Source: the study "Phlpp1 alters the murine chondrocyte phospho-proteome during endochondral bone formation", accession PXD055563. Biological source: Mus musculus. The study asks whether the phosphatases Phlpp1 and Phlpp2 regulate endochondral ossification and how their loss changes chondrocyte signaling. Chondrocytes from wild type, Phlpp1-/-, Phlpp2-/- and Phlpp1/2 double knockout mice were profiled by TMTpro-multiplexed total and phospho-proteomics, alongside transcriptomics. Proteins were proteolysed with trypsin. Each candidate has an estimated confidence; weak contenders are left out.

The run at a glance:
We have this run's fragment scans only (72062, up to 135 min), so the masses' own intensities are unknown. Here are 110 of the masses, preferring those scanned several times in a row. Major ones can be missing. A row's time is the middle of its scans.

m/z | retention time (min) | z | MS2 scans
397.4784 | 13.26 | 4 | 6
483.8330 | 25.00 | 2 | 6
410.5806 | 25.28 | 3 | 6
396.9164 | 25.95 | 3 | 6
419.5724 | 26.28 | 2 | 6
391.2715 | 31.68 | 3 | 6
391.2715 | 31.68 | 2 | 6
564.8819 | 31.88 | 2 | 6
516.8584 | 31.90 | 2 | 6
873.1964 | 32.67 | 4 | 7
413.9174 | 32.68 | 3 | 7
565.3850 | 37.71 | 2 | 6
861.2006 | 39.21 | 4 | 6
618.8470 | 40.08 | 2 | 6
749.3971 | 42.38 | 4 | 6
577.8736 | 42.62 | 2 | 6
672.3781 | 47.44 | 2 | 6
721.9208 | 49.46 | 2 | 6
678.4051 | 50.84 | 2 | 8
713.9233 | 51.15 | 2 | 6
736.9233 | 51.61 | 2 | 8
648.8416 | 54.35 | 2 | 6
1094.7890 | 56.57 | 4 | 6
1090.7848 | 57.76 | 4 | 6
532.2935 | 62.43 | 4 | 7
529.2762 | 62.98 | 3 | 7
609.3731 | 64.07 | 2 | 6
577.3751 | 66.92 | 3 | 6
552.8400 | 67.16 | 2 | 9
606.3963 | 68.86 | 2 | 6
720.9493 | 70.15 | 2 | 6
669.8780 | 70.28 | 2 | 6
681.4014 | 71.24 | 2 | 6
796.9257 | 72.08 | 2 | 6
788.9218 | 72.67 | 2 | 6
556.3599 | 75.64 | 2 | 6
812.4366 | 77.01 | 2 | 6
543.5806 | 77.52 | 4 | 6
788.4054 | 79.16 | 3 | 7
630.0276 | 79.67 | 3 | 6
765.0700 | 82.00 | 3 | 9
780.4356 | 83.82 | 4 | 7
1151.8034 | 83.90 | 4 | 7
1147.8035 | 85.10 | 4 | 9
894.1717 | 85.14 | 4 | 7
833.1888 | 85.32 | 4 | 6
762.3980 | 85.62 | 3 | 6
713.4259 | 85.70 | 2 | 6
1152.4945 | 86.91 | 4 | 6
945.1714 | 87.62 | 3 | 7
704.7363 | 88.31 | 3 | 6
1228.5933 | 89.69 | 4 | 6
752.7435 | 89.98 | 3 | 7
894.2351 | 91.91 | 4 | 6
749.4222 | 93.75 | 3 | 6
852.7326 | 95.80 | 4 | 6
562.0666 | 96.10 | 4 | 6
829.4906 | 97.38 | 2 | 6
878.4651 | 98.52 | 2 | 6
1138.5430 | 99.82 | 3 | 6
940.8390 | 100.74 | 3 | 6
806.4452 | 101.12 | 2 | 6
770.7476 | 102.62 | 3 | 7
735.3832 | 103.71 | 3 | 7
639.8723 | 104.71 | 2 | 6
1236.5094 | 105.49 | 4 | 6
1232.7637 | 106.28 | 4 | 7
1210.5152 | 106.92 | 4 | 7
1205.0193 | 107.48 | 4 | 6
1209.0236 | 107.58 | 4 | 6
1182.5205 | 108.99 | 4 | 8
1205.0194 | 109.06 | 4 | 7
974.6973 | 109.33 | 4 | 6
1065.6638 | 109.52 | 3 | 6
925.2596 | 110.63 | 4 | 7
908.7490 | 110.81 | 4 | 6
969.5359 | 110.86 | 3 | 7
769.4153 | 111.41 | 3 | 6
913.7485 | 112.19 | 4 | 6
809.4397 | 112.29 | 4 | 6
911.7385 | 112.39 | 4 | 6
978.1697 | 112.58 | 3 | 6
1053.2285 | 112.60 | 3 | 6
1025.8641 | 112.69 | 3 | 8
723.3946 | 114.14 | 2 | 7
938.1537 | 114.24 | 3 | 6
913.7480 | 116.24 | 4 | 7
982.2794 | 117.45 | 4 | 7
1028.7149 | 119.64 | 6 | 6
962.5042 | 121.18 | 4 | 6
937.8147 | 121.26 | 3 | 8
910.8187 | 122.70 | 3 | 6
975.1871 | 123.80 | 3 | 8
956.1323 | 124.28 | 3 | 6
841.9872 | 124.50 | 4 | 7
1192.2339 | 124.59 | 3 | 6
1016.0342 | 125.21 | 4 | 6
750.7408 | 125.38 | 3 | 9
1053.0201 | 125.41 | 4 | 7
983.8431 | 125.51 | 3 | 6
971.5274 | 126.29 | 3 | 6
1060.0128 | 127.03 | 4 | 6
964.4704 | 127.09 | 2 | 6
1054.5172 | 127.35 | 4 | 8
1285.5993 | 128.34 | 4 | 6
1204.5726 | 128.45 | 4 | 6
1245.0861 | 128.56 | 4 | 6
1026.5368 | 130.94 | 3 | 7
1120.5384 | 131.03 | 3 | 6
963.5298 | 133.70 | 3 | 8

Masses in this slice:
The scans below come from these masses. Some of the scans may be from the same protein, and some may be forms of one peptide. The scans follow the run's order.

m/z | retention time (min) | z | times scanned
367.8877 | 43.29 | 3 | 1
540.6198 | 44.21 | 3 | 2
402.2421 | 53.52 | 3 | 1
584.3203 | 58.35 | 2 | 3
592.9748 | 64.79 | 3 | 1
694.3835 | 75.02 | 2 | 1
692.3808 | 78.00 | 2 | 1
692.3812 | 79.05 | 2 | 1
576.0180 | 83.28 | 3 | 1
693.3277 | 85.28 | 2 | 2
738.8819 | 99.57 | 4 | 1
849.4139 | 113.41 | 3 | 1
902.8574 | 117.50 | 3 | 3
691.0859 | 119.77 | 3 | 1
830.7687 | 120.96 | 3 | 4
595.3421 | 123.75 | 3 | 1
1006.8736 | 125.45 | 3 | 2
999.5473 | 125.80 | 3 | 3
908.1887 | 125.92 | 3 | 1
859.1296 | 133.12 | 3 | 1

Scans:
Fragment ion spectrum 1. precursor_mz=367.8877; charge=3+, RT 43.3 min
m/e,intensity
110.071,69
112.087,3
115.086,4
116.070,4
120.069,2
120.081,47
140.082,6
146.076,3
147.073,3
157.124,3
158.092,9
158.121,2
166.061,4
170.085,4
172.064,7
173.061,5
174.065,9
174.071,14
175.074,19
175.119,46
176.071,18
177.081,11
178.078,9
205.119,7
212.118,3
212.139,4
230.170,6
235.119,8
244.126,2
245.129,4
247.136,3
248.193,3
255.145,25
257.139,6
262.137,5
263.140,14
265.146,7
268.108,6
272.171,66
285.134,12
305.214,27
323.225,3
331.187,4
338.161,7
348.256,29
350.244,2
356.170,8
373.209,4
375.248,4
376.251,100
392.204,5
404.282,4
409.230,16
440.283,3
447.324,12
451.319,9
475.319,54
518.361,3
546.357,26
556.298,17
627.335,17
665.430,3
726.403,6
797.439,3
Top candidate: (+304.21)-AVAFHPR
ID confidence: 0.99
Labelled peaks: [(175.119, "y1+"), (272.171, "y2+"), (409.230, "y3+"), (205.119, "y3++"), (556.298, "y4+"), (627.335, "y5+"), (726.403, "y6+"), (376.251, "b1+"), (475.319, "b2+"), (546.357, "b3+"), (158.092, "y1-NH3+"), (255.145, "y2-NH3+"), (392.204, "y3-NH3+"), (348.256, "a1+"), (447.324, "a2+"), (518.361, "a3+"), (235.119, "internal HP"), (257.139, "internal FH-CO"), (285.134, "internal FH"), (356.170, "internal AFH"), (110.071, "immonium H"), (112.087, "immonium R-NH3"), (120.081, "immonium F"), (305.214, "tag ion")]

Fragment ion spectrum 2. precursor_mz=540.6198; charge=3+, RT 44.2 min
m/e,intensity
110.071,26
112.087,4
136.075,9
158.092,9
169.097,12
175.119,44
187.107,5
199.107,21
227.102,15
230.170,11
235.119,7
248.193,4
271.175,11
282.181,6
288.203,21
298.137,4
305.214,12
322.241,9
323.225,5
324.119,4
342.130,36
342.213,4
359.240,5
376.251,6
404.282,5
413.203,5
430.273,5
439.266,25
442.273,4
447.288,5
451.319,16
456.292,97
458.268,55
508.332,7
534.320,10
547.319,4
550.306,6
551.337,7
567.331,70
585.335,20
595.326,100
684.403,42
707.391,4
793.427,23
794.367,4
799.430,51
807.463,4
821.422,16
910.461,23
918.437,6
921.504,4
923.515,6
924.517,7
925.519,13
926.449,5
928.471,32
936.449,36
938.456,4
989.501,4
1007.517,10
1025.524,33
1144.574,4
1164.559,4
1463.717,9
Top candidate: (+304.21)-H(+15.99)HPEDVEPALR
ID confidence: 0.75
Labelled peaks: [(175.119, "y1+"), (288.203, "y2+"), (359.240, "y3+"), (456.292, "y4+"), (585.335, "y5+"), (684.403, "y6+"), (799.430, "y7+"), (928.471, "y8+"), (1025.524, "y9+"), (458.268, "b1+"), (595.326, "b2+"), (821.422, "b4+"), (936.449, "b5+"), (1164.559, "b7+"), (158.092, "y1-NH3+"), (271.175, "y2-NH3+"), (342.213, "y3-NH3+"), (439.266, "y4-NH3+"), (910.461, "y8-H2O+"), (1007.517, "y9-H2O+"), (1144.574, "y10-H2O+"), (918.437, "b5-H2O+"), (430.273, "a1+"), (567.331, "a2+"), (793.427, "a4+"), (169.097, "internal PA"), (199.107, "internal PE-CO"), (227.102, "internal PE"), (235.119, "internal HP"), (282.181, "internal PAL"), (298.137, "internal EPA"), (324.119, "internal PED-H2O"), (342.130, "internal PED"), (110.071, "immonium H"), (112.087, "immonium R-NH3"), (305.214, "tag ion")]

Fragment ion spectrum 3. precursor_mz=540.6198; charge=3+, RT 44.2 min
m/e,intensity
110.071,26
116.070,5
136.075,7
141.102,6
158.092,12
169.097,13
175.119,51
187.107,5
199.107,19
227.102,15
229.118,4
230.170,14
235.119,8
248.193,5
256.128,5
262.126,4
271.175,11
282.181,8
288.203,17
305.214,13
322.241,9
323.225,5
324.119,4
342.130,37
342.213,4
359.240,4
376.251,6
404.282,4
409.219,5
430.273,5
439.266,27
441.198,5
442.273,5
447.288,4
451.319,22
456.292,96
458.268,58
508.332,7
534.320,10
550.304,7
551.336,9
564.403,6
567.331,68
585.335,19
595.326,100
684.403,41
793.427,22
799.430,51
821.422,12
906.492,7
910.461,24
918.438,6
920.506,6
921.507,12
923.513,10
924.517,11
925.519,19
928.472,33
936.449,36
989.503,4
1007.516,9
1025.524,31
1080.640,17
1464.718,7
Top candidate: (+304.21)-H(+15.99)HPEDVEPALR
ID confidence: 0.70
Close rivals: (+304.21)-HH(+15.99)PEDVEPALR - 0.05
Labelled peaks for the leading candidate: [(175.119, "y1+"), (288.203, "y2+"), (359.240, "y3+"), (456.292, "y4+"), (585.335, "y5+"), (684.403, "y6+"), (799.430, "y7+"), (928.472, "y8+"), (1025.524, "y9+"), (458.268, "b1+"), (595.326, "b2+"), (821.422, "b4+"), (936.449, "b5+"), (158.092, "y1-NH3+"), (271.175, "y2-NH3+"), (342.213, "y3-NH3+"), (439.266, "y4-NH3+"), (910.461, "y8-H2O+"), (1007.516, "y9-H2O+"), (918.438, "b5-H2O+"), (430.273, "a1+"), (567.331, "a2+"), (793.427, "a4+"), (141.102, "internal PA-CO"), (169.097, "internal PA"), (199.107, "internal PE-CO"), (227.102, "internal PE"), (229.118, "internal VE"), (235.119, "internal HP"), (282.181, "internal PAL"), (324.119, "internal PED-H2O"), (342.130, "internal PED"), (441.198, "internal PEDV"), (110.071, "immonium H"), (305.214, "tag ion")]

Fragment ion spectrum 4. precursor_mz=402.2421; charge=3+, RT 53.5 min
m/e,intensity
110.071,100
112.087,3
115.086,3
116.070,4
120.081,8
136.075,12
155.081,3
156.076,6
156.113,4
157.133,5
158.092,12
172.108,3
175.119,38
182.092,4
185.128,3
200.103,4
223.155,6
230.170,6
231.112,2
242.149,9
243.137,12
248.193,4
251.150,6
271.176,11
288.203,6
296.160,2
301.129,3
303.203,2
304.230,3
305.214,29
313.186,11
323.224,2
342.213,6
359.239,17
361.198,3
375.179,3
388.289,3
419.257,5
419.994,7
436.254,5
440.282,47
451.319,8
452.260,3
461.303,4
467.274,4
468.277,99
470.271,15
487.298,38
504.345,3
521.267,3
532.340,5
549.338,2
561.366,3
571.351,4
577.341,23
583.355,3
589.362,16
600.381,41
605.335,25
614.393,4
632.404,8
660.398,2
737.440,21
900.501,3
Top candidate: (+304.21)-YHLQALR
ID confidence: 0.99
Labelled peaks: [(175.119, "y1+"), (288.203, "y2+"), (359.239, "y3+"), (487.298, "y4+"), (600.381, "y5+"), (737.440, "y6+"), (468.277, "b1+"), (605.335, "b2+"), (158.092, "y1-NH3+"), (271.176, "y2-NH3+"), (342.213, "y3-NH3+"), (470.271, "y4-NH3+"), (583.355, "y5-NH3+"), (440.282, "a1+"), (577.341, "a2+"), (157.133, "internal AL-CO"), (172.108, "internal QA-CO"), (185.128, "internal AL"), (200.103, "internal QA"), (223.155, "internal HL-CO"), (242.149, "internal LQ"), (251.150, "internal HL"), (313.186, "internal LQA"), (110.071, "immonium H"), (112.087, "immonium R-NH3"), (136.075, "immonium Y"), (305.214, "tag ion")]

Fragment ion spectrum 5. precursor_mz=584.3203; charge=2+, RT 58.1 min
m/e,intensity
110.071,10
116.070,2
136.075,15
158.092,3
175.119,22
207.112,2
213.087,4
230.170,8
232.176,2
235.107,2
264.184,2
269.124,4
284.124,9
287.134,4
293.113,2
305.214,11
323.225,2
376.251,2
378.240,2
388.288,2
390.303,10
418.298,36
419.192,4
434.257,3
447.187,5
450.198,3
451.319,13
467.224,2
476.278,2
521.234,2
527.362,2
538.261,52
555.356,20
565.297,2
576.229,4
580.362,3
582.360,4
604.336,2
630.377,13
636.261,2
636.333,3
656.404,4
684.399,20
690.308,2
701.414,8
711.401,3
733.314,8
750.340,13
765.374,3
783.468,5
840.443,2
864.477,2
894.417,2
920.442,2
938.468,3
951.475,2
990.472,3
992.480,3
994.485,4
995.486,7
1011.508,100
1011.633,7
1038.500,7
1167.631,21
Top candidate: (+304.21)-LPDAYER
ID confidence: 0.98
Labelled peaks: [(175.119, "y1+"), (467.224, "y3+"), (538.261, "y4+"), (750.340, "y6+"), (418.298, "b1+"), (630.377, "b3+"), (701.414, "b4+"), (864.477, "b5+"), (158.092, "y1-NH3+"), (287.134, "y2-NH3+"), (450.198, "y3-NH3+"), (521.234, "y4-NH3+"), (636.261, "y5-NH3+"), (733.314, "y6-NH3+"), (390.303, "a1+"), (1167.631, "precursor+"), (284.124, "internal PDA"), (447.187, "internal PDAY"), (576.229, "internal PDAYE"), (136.075, "immonium Y"), (305.214, "tag ion")]

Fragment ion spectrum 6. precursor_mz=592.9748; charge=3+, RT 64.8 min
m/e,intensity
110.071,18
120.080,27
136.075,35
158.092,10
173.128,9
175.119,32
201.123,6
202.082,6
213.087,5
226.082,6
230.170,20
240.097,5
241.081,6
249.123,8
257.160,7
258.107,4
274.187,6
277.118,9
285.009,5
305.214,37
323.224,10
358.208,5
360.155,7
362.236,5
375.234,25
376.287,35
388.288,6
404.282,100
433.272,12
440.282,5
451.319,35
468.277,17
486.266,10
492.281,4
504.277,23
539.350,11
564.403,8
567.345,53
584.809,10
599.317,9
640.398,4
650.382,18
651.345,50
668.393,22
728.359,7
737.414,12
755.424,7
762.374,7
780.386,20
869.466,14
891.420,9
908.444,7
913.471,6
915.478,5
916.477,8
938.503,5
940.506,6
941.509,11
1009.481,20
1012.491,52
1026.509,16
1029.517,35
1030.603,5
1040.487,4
Top candidate: (+304.21)-VYTSNQEFETVR
ID confidence: 0.99
Labelled peaks: [(175.119, "y1+"), (274.187, "y2+"), (375.234, "y3+"), (504.277, "y4+"), (651.345, "y5+"), (780.386, "y6+"), (908.444, "y7+"), (404.282, "b1+"), (567.345, "b2+"), (668.393, "b3+"), (755.424, "b4+"), (869.466, "b5+"), (158.092, "y1-NH3+"), (257.160, "y2-NH3+"), (358.208, "y3-NH3+"), (486.266, "y4-H2O+"), (762.374, "y6-H2O+"), (891.420, "y7-NH3+"), (650.382, "b3-H2O+"), (737.414, "b4-H2O+"), (376.287, "a1+"), (539.350, "a2+"), (640.398, "a3+"), (173.128, "internal TV-CO"), (201.123, "internal TV"), (202.082, "internal SN"), (240.097, "internal QE-H2O"), (249.123, "internal EF-CO"), (258.107, "internal QE"), (277.118, "internal EF"), (120.080, "immonium F"), (136.075, "immonium Y"), (305.214, "tag ion")]

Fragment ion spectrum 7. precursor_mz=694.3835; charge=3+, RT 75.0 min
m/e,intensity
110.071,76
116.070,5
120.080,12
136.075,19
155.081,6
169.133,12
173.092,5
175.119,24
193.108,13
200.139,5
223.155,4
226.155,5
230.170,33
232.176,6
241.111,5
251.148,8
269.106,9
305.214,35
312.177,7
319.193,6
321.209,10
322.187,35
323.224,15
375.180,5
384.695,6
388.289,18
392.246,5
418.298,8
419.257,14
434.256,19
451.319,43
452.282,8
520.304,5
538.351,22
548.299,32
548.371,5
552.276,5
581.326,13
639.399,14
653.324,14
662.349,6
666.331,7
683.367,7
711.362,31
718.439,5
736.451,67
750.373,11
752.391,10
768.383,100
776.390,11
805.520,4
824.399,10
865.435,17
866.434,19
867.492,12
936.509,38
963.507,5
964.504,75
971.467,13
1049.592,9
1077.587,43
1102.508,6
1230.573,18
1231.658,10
Top candidate: (+304.21)-NEYGPVLHMPTSK(+304.21)
ID confidence: 0.99
Labelled peaks: [(451.319, "y1+"), (538.351, "y2+"), (639.399, "y3+"), (736.451, "y4+"), (867.492, "y5+"), (419.257, "b1+"), (548.299, "b2+"), (711.362, "b3+"), (768.383, "b4+"), (865.435, "b5+"), (964.504, "b6+"), (1077.587, "b7+"), (718.439, "y4-H2O+"), (750.373, "b4-H2O+"), (520.304, "a2+"), (683.367, "a3+"), (936.509, "a6+"), (1049.592, "a7+"), (155.081, "internal GP"), (223.155, "internal LH-CO"), (241.111, "internal HM-CO"), (251.148, "internal LH"), (269.106, "internal HM"), (110.071, "immonium H"), (136.075, "immonium Y"), (305.214, "tag ion")]

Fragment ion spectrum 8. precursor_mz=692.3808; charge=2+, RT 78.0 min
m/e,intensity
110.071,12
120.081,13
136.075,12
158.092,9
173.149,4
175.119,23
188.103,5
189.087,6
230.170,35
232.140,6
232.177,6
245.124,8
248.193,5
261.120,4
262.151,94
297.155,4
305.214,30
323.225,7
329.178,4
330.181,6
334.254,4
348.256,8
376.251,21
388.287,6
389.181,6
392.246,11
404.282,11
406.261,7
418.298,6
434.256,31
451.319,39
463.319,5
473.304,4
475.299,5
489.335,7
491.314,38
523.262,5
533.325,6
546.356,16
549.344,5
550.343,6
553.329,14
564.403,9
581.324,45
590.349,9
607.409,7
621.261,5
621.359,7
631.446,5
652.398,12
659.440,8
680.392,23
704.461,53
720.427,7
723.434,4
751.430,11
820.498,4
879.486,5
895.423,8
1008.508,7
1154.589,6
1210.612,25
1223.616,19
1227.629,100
Top candidate: (+304.21)-ALGLSNFN(+0.98)SR
ID confidence: 0.70
Close rivals: (+304.21)-ALGLSN(+0.98)FNSR - 0.30
Labelled peaks for the leading candidate: [(175.119, "y1+"), (262.151, "y2+"), (895.423, "y8+"), (1008.508, "y9+"), (376.251, "b1+"), (489.335, "b2+"), (546.356, "b3+"), (659.440, "b4+"), (158.092, "y1-NH3+"), (245.124, "y2-NH3+"), (621.261, "y5-NH3+"), (348.256, "a1+"), (631.446, "a4+"), (120.081, "immonium F"), (305.214, "tag ion")]

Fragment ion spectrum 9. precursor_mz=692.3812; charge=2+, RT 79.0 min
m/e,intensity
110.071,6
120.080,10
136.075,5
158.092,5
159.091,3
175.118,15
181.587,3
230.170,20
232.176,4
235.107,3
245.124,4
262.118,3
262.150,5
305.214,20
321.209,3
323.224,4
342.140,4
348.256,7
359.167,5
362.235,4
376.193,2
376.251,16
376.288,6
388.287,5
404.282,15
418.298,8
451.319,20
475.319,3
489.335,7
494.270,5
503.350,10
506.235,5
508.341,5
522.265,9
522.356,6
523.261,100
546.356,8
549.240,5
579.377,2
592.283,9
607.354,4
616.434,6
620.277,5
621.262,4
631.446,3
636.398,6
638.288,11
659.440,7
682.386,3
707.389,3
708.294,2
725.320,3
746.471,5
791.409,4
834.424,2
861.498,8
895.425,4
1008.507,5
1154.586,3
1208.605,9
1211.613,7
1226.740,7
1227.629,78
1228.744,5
Top candidate: (+304.21)-ALGLSN(+0.98)FNSR
ID confidence: 0.99
Labelled peaks: [(175.118, "y1+"), (262.150, "y2+"), (376.193, "y3+"), (523.261, "y4+"), (638.288, "y5+"), (725.320, "y6+"), (895.425, "y8+"), (1008.507, "y9+"), (376.251, "b1+"), (489.335, "b2+"), (546.356, "b3+"), (659.440, "b4+"), (746.471, "b5+"), (861.498, "b6+"), (158.092, "y1-NH3+"), (245.124, "y2-NH3+"), (359.167, "y3-NH3+"), (506.235, "y4-NH3+"), (620.277, "y5-H2O+"), (621.262, "y5-NH3+"), (708.294, "y6-NH3+"), (348.256, "a1+"), (631.446, "a4+"), (262.118, "internal FN"), (120.080, "immonium F"), (305.214, "tag ion")]

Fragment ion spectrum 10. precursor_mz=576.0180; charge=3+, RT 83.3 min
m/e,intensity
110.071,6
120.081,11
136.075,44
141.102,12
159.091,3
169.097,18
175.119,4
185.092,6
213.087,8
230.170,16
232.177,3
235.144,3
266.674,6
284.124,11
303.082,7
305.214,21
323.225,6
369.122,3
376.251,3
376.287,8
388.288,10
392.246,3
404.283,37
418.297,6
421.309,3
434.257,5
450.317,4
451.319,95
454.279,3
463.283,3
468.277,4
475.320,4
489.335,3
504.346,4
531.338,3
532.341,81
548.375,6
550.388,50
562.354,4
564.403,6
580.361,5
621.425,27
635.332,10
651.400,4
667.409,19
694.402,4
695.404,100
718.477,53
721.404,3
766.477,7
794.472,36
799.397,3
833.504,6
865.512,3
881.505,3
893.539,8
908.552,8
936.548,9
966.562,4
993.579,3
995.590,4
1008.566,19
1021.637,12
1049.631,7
Top candidate: (+304.21)-VQYVVDPAVK(+304.21)
ID confidence: 0.99
Labelled peaks: [(451.319, "y1+"), (550.388, "y2+"), (621.425, "y3+"), (718.477, "y4+"), (833.504, "y5+"), (404.283, "b1+"), (532.341, "b2+"), (695.404, "b3+"), (794.472, "b4+"), (893.539, "b5+"), (1008.566, "b6+"), (376.287, "a1+"), (504.346, "a2+"), (667.409, "a3+"), (766.477, "a4+"), (141.102, "internal PA-CO"), (169.097, "internal PA"), (185.092, "internal DP-CO"), (213.087, "internal DP"), (284.124, "internal DPA"), (136.075, "immonium Y"), (305.214, "tag ion")]

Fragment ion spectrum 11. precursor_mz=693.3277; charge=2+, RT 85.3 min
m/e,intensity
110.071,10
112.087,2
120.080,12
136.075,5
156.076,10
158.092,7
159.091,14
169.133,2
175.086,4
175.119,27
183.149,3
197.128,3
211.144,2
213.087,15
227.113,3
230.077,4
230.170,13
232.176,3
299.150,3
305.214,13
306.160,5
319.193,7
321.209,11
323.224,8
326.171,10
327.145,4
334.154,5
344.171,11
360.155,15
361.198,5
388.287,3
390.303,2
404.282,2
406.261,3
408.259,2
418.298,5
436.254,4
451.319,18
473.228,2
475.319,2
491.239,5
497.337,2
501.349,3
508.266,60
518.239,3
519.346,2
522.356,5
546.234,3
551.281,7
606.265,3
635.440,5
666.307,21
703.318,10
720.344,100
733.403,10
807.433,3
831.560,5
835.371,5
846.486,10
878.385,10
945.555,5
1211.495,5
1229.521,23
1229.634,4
Top candidate: (+304.21)-MDDPDFWR
ID confidence: 0.99
Labelled peaks: [(175.119, "y1+"), (361.198, "y2+"), (508.266, "y3+"), (720.344, "y5+"), (835.371, "y6+"), (436.254, "b1+"), (551.281, "b2+"), (666.307, "b3+"), (878.385, "b5+"), (158.092, "y1-NH3+"), (344.171, "y2-NH3+"), (491.239, "y3-NH3+"), (606.265, "y4-NH3+"), (703.318, "y5-NH3+"), (408.259, "a1+"), (213.087, "internal DP"), (306.160, "internal FW-CO"), (334.154, "internal FW"), (360.155, "internal PDF"), (546.234, "internal PDFW"), (112.087, "immonium R-NH3"), (120.080, "immonium F"), (159.091, "immonium W"), (305.214, "tag ion")]

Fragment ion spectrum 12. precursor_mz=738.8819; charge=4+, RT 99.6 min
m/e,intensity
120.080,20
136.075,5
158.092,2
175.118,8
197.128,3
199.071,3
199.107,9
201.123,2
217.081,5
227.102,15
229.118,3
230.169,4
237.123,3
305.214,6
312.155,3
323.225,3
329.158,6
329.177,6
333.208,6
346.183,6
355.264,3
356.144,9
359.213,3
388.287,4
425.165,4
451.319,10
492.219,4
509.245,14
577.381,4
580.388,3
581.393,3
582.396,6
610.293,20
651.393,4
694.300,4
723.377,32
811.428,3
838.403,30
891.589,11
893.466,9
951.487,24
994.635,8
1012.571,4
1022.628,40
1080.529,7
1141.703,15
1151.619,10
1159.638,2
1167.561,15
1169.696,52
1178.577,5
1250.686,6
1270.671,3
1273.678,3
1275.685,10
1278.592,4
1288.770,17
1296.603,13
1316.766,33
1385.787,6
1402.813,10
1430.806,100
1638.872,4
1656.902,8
Top candidate: (+304.21)-K(+304.21)PGMFFNPEESELDLTYGNR
ID confidence: 0.99
Labelled peaks: [(175.118, "y1+"), (346.183, "y3+"), (509.245, "y4+"), (610.293, "y5+"), (723.377, "y6+"), (838.403, "y7+"), (951.487, "y8+"), (1080.529, "y9+"), (1167.561, "y10+"), (1296.603, "y11+"), (891.589, "b3+"), (1022.628, "b4+"), (1169.696, "b5+"), (1316.766, "b6+"), (1430.806, "b7+"), (1656.902, "b9+"), (158.092, "y1-NH3+"), (329.158, "y3-NH3+"), (492.219, "y4-NH3+"), (1278.592, "y11-H2O+"), (994.635, "a4+"), (1141.703, "a5+"), (1288.770, "a6+"), (1402.813, "a7+"), (199.071, "internal ES-H2O"), (199.107, "internal PE-CO"), (201.123, "internal LD-CO"), (217.081, "internal ES"), (227.102, "internal PE"), (229.118, "internal LD"), (356.144, "internal PEE"), (694.300, "internal PGMFFN"), (120.080, "immonium F"), (136.075, "immonium Y"), (305.214, "tag ion")]

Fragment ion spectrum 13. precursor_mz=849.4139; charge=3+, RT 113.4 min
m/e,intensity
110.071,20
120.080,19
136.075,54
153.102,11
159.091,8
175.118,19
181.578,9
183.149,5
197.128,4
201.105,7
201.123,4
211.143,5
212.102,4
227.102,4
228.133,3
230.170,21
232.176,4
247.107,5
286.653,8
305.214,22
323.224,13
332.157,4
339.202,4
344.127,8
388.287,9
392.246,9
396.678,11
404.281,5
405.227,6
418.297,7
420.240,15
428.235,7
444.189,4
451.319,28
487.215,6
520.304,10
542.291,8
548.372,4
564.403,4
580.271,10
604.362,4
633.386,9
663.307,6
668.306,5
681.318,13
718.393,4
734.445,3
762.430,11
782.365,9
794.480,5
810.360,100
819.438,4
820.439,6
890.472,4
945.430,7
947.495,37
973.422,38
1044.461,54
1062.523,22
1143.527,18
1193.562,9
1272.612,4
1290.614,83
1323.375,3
Top candidate: (+304.21)-DC(+57.02)TEYAVLPMDGATLAEVMR
ID confidence: 0.99
Labelled peaks: [(175.118, "y1+"), (405.227, "y3+"), (718.393, "y6+"), (819.438, "y7+"), (890.472, "y8+"), (947.495, "y9+"), (1062.523, "y10+"), (1193.562, "y11+"), (1290.614, "y12+"), (420.240, "b1+"), (580.271, "b2+"), (681.318, "b3+"), (810.360, "b4+"), (973.422, "b5+"), (1044.461, "b6+"), (1143.527, "b7+"), (1272.612, "y12-H2O+"), (663.307, "b3-H2O+"), (392.246, "a1+"), (782.365, "a4+"), (945.430, "a5+"), (183.149, "internal LP-CO"), (211.143, "internal LP"), (344.127, "internal PMD"), (136.075, "immonium Y"), (305.214, "tag ion")]

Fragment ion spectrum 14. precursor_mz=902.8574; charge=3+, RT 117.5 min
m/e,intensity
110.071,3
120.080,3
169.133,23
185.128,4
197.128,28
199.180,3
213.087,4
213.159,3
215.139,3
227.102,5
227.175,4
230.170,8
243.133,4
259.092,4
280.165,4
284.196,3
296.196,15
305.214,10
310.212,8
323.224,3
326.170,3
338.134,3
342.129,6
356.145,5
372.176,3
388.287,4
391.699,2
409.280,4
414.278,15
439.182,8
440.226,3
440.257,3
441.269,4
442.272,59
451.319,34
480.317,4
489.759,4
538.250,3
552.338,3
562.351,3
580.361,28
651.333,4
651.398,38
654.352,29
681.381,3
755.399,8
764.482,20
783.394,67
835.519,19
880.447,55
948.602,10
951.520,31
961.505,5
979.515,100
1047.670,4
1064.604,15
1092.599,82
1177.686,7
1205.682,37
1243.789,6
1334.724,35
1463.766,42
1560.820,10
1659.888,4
Top candidate: (+304.21)-HPDEPVLLEEPVVLALAEK(+304.21)
ID confidence: 0.99
Labelled peaks: [(451.319, "y1+"), (580.361, "y2+"), (651.398, "y3+"), (764.482, "y4+"), (835.519, "y5+"), (948.602, "y6+"), (1047.670, "y7+"), (1243.789, "y9+"), (442.272, "b1+"), (654.352, "b3+"), (783.394, "b4+"), (880.447, "b5+"), (979.515, "b6+"), (1092.599, "b7+"), (1205.682, "b8+"), (1334.724, "b9+"), (1463.766, "b10+"), (1560.820, "b11+"), (1659.888, "b12+"), (562.351, "y2-H2O+"), (961.505, "b6-H2O+"), (414.278, "a1+"), (755.399, "a4+"), (951.520, "a6+"), (1064.604, "a7+"), (1177.686, "a8+"), (169.133, "internal PV-CO"), (185.128, "internal LA"), (197.128, "internal PV"), (199.180, "internal LL-CO"), (213.087, "internal PD"), (213.159, "internal VL"), (215.139, "internal LE-CO"), (227.102, "internal EP"), (227.175, "internal LL"), (243.133, "internal LE"), (259.092, "internal EE"), (284.196, "internal VLA"), (296.196, "internal PVV"), (310.212, "internal PVL"), (326.170, "internal EPV"), (338.134, "internal EEP-H2O"), (342.129, "internal PDE"), (356.145, "internal EEP"), (372.176, "internal LEE"), (409.280, "internal PVVL"), (439.182, "internal PDEP"), (480.317, "internal PVVLA"), (538.250, "internal PDEPV"), (552.338, "internal PVLLE"), (651.333, "internal PDEPVL"), (681.381, "internal PVLLEE"), (110.071, "immonium H"), (305.214, "tag ion")]

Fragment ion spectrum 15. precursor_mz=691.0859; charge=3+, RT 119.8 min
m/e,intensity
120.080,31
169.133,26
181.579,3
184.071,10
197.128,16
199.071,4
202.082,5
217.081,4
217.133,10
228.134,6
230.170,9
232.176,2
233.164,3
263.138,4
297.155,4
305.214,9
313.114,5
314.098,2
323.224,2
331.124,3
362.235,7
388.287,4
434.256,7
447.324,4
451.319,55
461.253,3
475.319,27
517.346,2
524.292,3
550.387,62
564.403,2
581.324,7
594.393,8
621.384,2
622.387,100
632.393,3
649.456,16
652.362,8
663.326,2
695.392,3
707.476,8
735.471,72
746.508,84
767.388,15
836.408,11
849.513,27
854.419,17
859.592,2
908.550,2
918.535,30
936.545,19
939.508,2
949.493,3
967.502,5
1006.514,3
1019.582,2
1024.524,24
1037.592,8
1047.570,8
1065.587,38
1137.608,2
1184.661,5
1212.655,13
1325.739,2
Top candidate: (+304.21)-GLFINSEFLPVVK(+304.21)
ID confidence: 0.99
Labelled peaks: [(451.319, "y1+"), (550.387, "y2+"), (649.456, "y3+"), (746.508, "y4+"), (859.592, "y5+"), (362.235, "b1+"), (475.319, "b2+"), (622.387, "b3+"), (735.471, "b4+"), (849.513, "b5+"), (936.545, "b6+"), (1065.587, "b7+"), (1212.655, "b8+"), (1325.739, "b9+"), (918.535, "b6-H2O+"), (1047.570, "b7-H2O+"), (447.324, "a2+"), (594.393, "a3+"), (707.476, "a4+"), (908.550, "a6+"), (1037.592, "a7+"), (1184.661, "a8+"), (169.133, "internal PV-CO"), (184.071, "internal NS-H2O"), (197.128, "internal PV"), (199.071, "internal SE-H2O"), (202.082, "internal NS"), (217.081, "internal SE"), (228.134, "internal IN"), (313.114, "internal NSE-H2O"), (331.124, "internal NSE"), (120.080, "immonium F"), (305.214, "tag ion")]

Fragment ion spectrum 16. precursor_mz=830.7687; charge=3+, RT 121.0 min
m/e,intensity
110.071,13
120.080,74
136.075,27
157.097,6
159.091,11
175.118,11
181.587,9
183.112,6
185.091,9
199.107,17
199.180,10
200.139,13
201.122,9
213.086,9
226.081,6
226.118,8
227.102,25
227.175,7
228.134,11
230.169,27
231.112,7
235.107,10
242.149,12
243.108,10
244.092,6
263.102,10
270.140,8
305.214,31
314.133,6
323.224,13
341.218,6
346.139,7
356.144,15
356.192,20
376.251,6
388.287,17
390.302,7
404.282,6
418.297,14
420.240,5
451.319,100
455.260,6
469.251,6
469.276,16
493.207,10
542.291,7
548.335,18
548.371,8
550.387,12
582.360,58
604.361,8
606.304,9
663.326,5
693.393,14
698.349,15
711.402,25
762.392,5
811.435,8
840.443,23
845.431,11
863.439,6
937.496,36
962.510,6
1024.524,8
Top candidate: ILQNIQVFDFTFSPEEMK(+304.21)
ID confidence: 0.90
Labelled peaks: [(451.319, "y1+"), (711.402, "y3+"), (840.443, "y4+"), (937.496, "y5+"), (469.251, "y5++"), (1024.524, "y6+"), (227.175, "b2+"), (469.276, "b4+"), (582.360, "b5+"), (693.393, "b6-NH3+"), (199.180, "a2+"), (314.133, "internal SPE"), (341.218, "internal IQV"), (356.144, "internal PEE"), (356.192, "internal LQN"), (455.260, "internal NIQV"), (120.080, "immonium F"), (305.214, "tag ion")]

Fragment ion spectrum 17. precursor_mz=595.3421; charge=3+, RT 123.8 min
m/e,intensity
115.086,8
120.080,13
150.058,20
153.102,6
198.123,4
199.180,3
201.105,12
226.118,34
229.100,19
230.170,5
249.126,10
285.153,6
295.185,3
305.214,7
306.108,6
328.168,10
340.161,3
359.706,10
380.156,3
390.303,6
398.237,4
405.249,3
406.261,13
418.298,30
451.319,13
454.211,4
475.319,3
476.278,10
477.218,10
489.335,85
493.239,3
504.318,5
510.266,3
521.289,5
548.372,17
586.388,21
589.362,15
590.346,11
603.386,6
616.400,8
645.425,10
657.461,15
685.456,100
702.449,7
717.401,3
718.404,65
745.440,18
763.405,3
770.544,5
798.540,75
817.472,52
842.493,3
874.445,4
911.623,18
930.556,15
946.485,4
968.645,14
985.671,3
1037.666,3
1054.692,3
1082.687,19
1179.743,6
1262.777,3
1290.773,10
Top candidate: (+304.21)-LAPVLLGNPQPMVM
ID confidence: 0.99
Labelled peaks: [(150.058, "y1+"), (249.126, "y2+"), (477.218, "y4+"), (418.298, "b1+"), (489.335, "b2+"), (586.388, "b3+"), (685.456, "b4+"), (798.540, "b5+"), (911.623, "b6+"), (968.645, "b7+"), (1082.687, "b8+"), (1179.743, "b9+"), (1290.773, "b10-NH3+"), (390.303, "a1+"), (657.461, "a4+"), (770.544, "a5+"), (1054.692, "a8+"), (198.123, "internal PQ-CO"), (201.105, "internal PM-CO"), (226.118, "internal PQ"), (229.100, "internal PM"), (285.153, "internal LGN"), (328.168, "internal PMV"), (340.161, "internal NPQ"), (398.237, "internal LLGN"), (454.211, "internal PQPM"), (305.214, "tag ion")]

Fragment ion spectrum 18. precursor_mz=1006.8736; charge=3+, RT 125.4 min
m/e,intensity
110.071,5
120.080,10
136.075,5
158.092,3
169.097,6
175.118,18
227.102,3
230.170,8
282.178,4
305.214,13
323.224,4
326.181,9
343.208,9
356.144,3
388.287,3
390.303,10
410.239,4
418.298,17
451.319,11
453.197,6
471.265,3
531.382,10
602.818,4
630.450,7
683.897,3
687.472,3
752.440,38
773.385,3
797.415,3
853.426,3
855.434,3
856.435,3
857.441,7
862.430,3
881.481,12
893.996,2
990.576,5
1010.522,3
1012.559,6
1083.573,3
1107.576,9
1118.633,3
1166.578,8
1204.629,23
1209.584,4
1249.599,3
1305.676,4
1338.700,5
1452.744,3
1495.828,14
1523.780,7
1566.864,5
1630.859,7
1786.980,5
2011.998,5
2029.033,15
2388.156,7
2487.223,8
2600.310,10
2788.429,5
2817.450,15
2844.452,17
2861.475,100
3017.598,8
Top candidate: none found

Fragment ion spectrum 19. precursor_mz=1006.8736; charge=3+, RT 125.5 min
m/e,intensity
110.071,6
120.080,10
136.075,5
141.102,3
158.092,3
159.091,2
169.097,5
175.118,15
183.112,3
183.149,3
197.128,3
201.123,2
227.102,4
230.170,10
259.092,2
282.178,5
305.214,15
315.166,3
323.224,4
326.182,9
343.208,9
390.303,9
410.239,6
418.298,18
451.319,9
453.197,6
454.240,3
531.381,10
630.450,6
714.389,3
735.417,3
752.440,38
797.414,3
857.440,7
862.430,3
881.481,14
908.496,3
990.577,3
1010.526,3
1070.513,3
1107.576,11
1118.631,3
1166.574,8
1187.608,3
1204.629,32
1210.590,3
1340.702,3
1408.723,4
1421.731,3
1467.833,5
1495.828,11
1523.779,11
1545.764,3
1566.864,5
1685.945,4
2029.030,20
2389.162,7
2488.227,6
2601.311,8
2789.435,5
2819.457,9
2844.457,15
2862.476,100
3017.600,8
Top candidate: no peptide assigned

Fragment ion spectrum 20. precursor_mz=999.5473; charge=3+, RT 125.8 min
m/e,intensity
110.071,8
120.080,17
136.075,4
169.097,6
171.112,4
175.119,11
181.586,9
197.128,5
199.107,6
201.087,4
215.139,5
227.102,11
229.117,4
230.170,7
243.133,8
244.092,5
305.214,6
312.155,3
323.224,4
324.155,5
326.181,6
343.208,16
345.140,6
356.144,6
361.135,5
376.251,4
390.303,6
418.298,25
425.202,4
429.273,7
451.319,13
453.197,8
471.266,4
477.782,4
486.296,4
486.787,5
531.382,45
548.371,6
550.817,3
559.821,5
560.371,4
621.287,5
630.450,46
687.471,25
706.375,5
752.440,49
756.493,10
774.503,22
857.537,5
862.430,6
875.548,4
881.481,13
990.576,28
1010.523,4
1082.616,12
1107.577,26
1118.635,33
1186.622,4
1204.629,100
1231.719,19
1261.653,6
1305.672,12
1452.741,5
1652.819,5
Top candidate: (+304.21)-LLVGSTDQLLEAFTPPEEPALQPAR
ID confidence: 0.99
Labelled peaks: [(175.119, "y1+"), (343.208, "y3+"), (471.266, "y4+"), (752.440, "y7+"), (881.481, "y8+"), (1010.523, "y9+"), (1107.577, "y10+"), (1204.629, "y11+"), (1305.672, "y12+"), (1452.741, "y13+"), (1652.819, "y15+"), (418.298, "b1+"), (531.382, "b2+"), (630.450, "b3+"), (687.471, "b4+"), (774.503, "b5+"), (875.548, "b6+"), (990.576, "b7+"), (1118.635, "b8+"), (1231.719, "b9+"), (326.181, "y3-NH3+"), (1186.622, "y11-H2O+"), (756.493, "b5-H2O+"), (857.537, "b6-H2O+"), (390.303, "a1+"), (169.097, "internal PA"), (171.112, "internal TP-CO"), (199.107, "internal TP"), (201.087, "internal EA"), (215.139, "internal LE-CO"), (227.102, "internal PE"), (243.133, "internal LE"), (244.092, "internal DQ"), (324.155, "internal PPE"), (345.140, "internal TDQ"), (356.144, "internal PEE"), (361.135, "internal GSTD"), (425.202, "internal TPPE"), (453.197, "internal PPEE"), (621.287, "internal PPEEPA"), (120.080, "immonium F"), (305.214, "tag ion")]

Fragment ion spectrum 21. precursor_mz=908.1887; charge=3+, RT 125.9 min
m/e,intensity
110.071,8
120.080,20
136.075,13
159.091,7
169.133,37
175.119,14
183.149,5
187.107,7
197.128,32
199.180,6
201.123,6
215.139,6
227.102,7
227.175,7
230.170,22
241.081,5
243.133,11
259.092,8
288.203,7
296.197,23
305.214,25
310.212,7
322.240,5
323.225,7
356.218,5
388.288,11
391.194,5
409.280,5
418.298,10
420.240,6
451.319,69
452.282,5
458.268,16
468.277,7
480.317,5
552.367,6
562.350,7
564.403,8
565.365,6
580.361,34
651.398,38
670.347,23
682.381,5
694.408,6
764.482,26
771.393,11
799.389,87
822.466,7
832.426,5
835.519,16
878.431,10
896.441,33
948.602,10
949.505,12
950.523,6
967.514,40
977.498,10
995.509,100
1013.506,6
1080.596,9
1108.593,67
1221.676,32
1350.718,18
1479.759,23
Compared with scan 14, this peptide measures about 15.99 Da heavier. Shared peaks include scan 14's y1+, y2+, y3+, y4+, y5+ and y6+. Shifted by that mass: that scan's b1+ to 458.268, b3+ to 670.347, b4+ to 799.389, b5+ to 896.441, b6+ to 995.509.
Top candidate: (+304.21)-H(+15.99)PDEPVLLEEPVVLALAEK(+304.21)
ID confidence: 0.70
Labelled peaks: [(451.319, "y1+"), (580.361, "y2+"), (651.398, "y3+"), (764.482, "y4+"), (835.519, "y5+"), (948.602, "y6+"), (458.268, "b1+"), (670.347, "b3+"), (799.389, "b4+"), (896.441, "b5+"), (995.509, "b6+"), (1108.593, "b7+"), (1221.676, "b8+"), (1350.718, "b9+"), (1479.759, "b10+"), (562.350, "y2-H2O+"), (565.365, "y8-NH3++"), (391.194, "b4-H2O++"), (878.431, "b5-H2O+"), (977.498, "b6-H2O+"), (771.393, "a4+"), (967.514, "a6+"), (1080.596, "a7+"), (169.133, "internal PV-CO"), (197.128, "internal PV"), (199.180, "internal LL-CO"), (215.139, "internal LE-CO"), (227.102, "internal EP"), (227.175, "internal LL"), (241.081, "internal EE-H2O"), (243.133, "internal LE"), (259.092, "internal EE"), (296.197, "internal PVV"), (310.212, "internal PVL"), (356.218, "internal LLE"), (409.280, "internal PVVL"), (480.317, "internal PVVLA"), (110.071, "immonium H"), (305.214, "tag ion")]

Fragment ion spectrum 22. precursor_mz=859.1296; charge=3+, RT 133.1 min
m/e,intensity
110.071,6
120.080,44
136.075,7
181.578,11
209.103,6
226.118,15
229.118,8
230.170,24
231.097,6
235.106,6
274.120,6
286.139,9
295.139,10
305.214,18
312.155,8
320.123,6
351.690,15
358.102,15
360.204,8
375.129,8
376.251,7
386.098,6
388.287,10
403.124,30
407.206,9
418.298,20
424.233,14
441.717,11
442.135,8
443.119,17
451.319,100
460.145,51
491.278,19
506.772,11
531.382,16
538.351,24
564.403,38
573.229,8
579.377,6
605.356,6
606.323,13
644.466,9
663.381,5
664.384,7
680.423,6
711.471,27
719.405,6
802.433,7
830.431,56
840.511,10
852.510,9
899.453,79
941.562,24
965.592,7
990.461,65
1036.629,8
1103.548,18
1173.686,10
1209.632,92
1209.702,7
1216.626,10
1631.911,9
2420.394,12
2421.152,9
Top candidate: (+304.21)-ADNPQC(+57.02)LLGDFVTEFLK(+304.21)
ID confidence: 0.99
Labelled peaks: [(451.319, "y1+"), (564.403, "y2+"), (711.471, "y3+"), (840.511, "y4+"), (941.562, "y5+"), (376.251, "b1+"), (491.278, "b2+"), (830.431, "b5+"), (990.461, "b6+"), (1103.548, "b7+"), (1216.626, "b8+"), (802.433, "a5+"), (286.139, "internal LGD"), (320.123, "internal GDF"), (120.080, "immonium F"), (305.214, "tag ion")]

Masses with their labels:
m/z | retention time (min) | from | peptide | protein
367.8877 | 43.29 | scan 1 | (+304.21)-AVAFHPR | Bop1
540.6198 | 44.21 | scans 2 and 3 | (+304.21)-H(+15.99)HPEDVEPALR (uncertain) | Akr1a1, if the peptide is right
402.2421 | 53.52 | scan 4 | (+304.21)-YHLQALR | Anapc1
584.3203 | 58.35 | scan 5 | (+304.21)-LPDAYER | G6pdx
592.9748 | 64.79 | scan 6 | (+304.21)-VYTSNQEFETVR | Usp47
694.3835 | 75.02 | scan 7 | (+304.21)-NEYGPVLHMPTSK(+304.21) | Plrg1
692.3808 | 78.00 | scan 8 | (+304.21)-ALGLSNFN(+0.98)SR (site uncertain) | Akr1a1
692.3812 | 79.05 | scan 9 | (+304.21)-ALGLSN(+0.98)FNSR | Akr1a1
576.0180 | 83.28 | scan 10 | (+304.21)-VQYVVDPAVK(+304.21) | Anapc1
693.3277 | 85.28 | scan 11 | (+304.21)-MDDPDFWR | Bop1
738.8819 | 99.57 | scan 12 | (+304.21)-K(+304.21)PGMFFNPEESELDLTYGNR | G6pdx
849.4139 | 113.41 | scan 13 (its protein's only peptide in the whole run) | (+304.21)-DC(+57.02)TEYAVLPMDGATLAEVMR | Cluh (rests on one peptide)
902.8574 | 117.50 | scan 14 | (+304.21)-HPDEPVLLEEPVVLALAEK(+304.21) | Akr1a1
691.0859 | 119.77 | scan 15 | (+304.21)-GLFINSEFLPVVK(+304.21) | Anapc1
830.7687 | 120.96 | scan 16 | ILQNIQVFDFTFSPEEMK(+304.21) | Akr1a1
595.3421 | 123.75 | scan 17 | (+304.21)-LAPVLLGNPQPMVM | Anapc1
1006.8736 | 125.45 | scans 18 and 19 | unknown | -
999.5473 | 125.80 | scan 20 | (+304.21)-LLVGSTDQLLEAFTPPEEPALQPAR | Bop1
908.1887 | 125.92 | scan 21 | (+304.21)-H(+15.99)PDEPVLLEEPVVLALAEK(+304.21) (uncertain) | Akr1a1, if the peptide is right
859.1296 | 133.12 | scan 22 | (+304.21)-ADNPQC(+57.02)LLGDFVTEFLK(+304.21) | Rab3gap1

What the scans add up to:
- Scans 1, 11 and 20: 3 peptides of Ribosome biogenesis protein BOP1 (Bop1, P97452). These scans cover residues 162-169, 476-500 and 654-660 of its 732 residues.
- Scans 4, 10, 15 and 17: 4 peptides of Anaphase-promoting complex subunit 1 (Anapc1, P53995). These scans cover residues 236-245, 1601-1607, 1837-1849 and 1931-1944 of its 1944 residues.
- Scans 5 and 12: 2 peptides of Glucose-6-phosphate 1-dehydrogenase X (G6pdx, Q00612). These scans cover residues 408-427 and 433-439 of its 515 residues.
- Scans 8, 9, 14 and 16: 3 peptides of Aldo-keto reductase family 1 member A1 (Akr1a1, Q9JII6). These scans cover residues 158-167, 222-240 and 270-287 of its 325 residues. Scans 2, 3 and 21 may belong here too.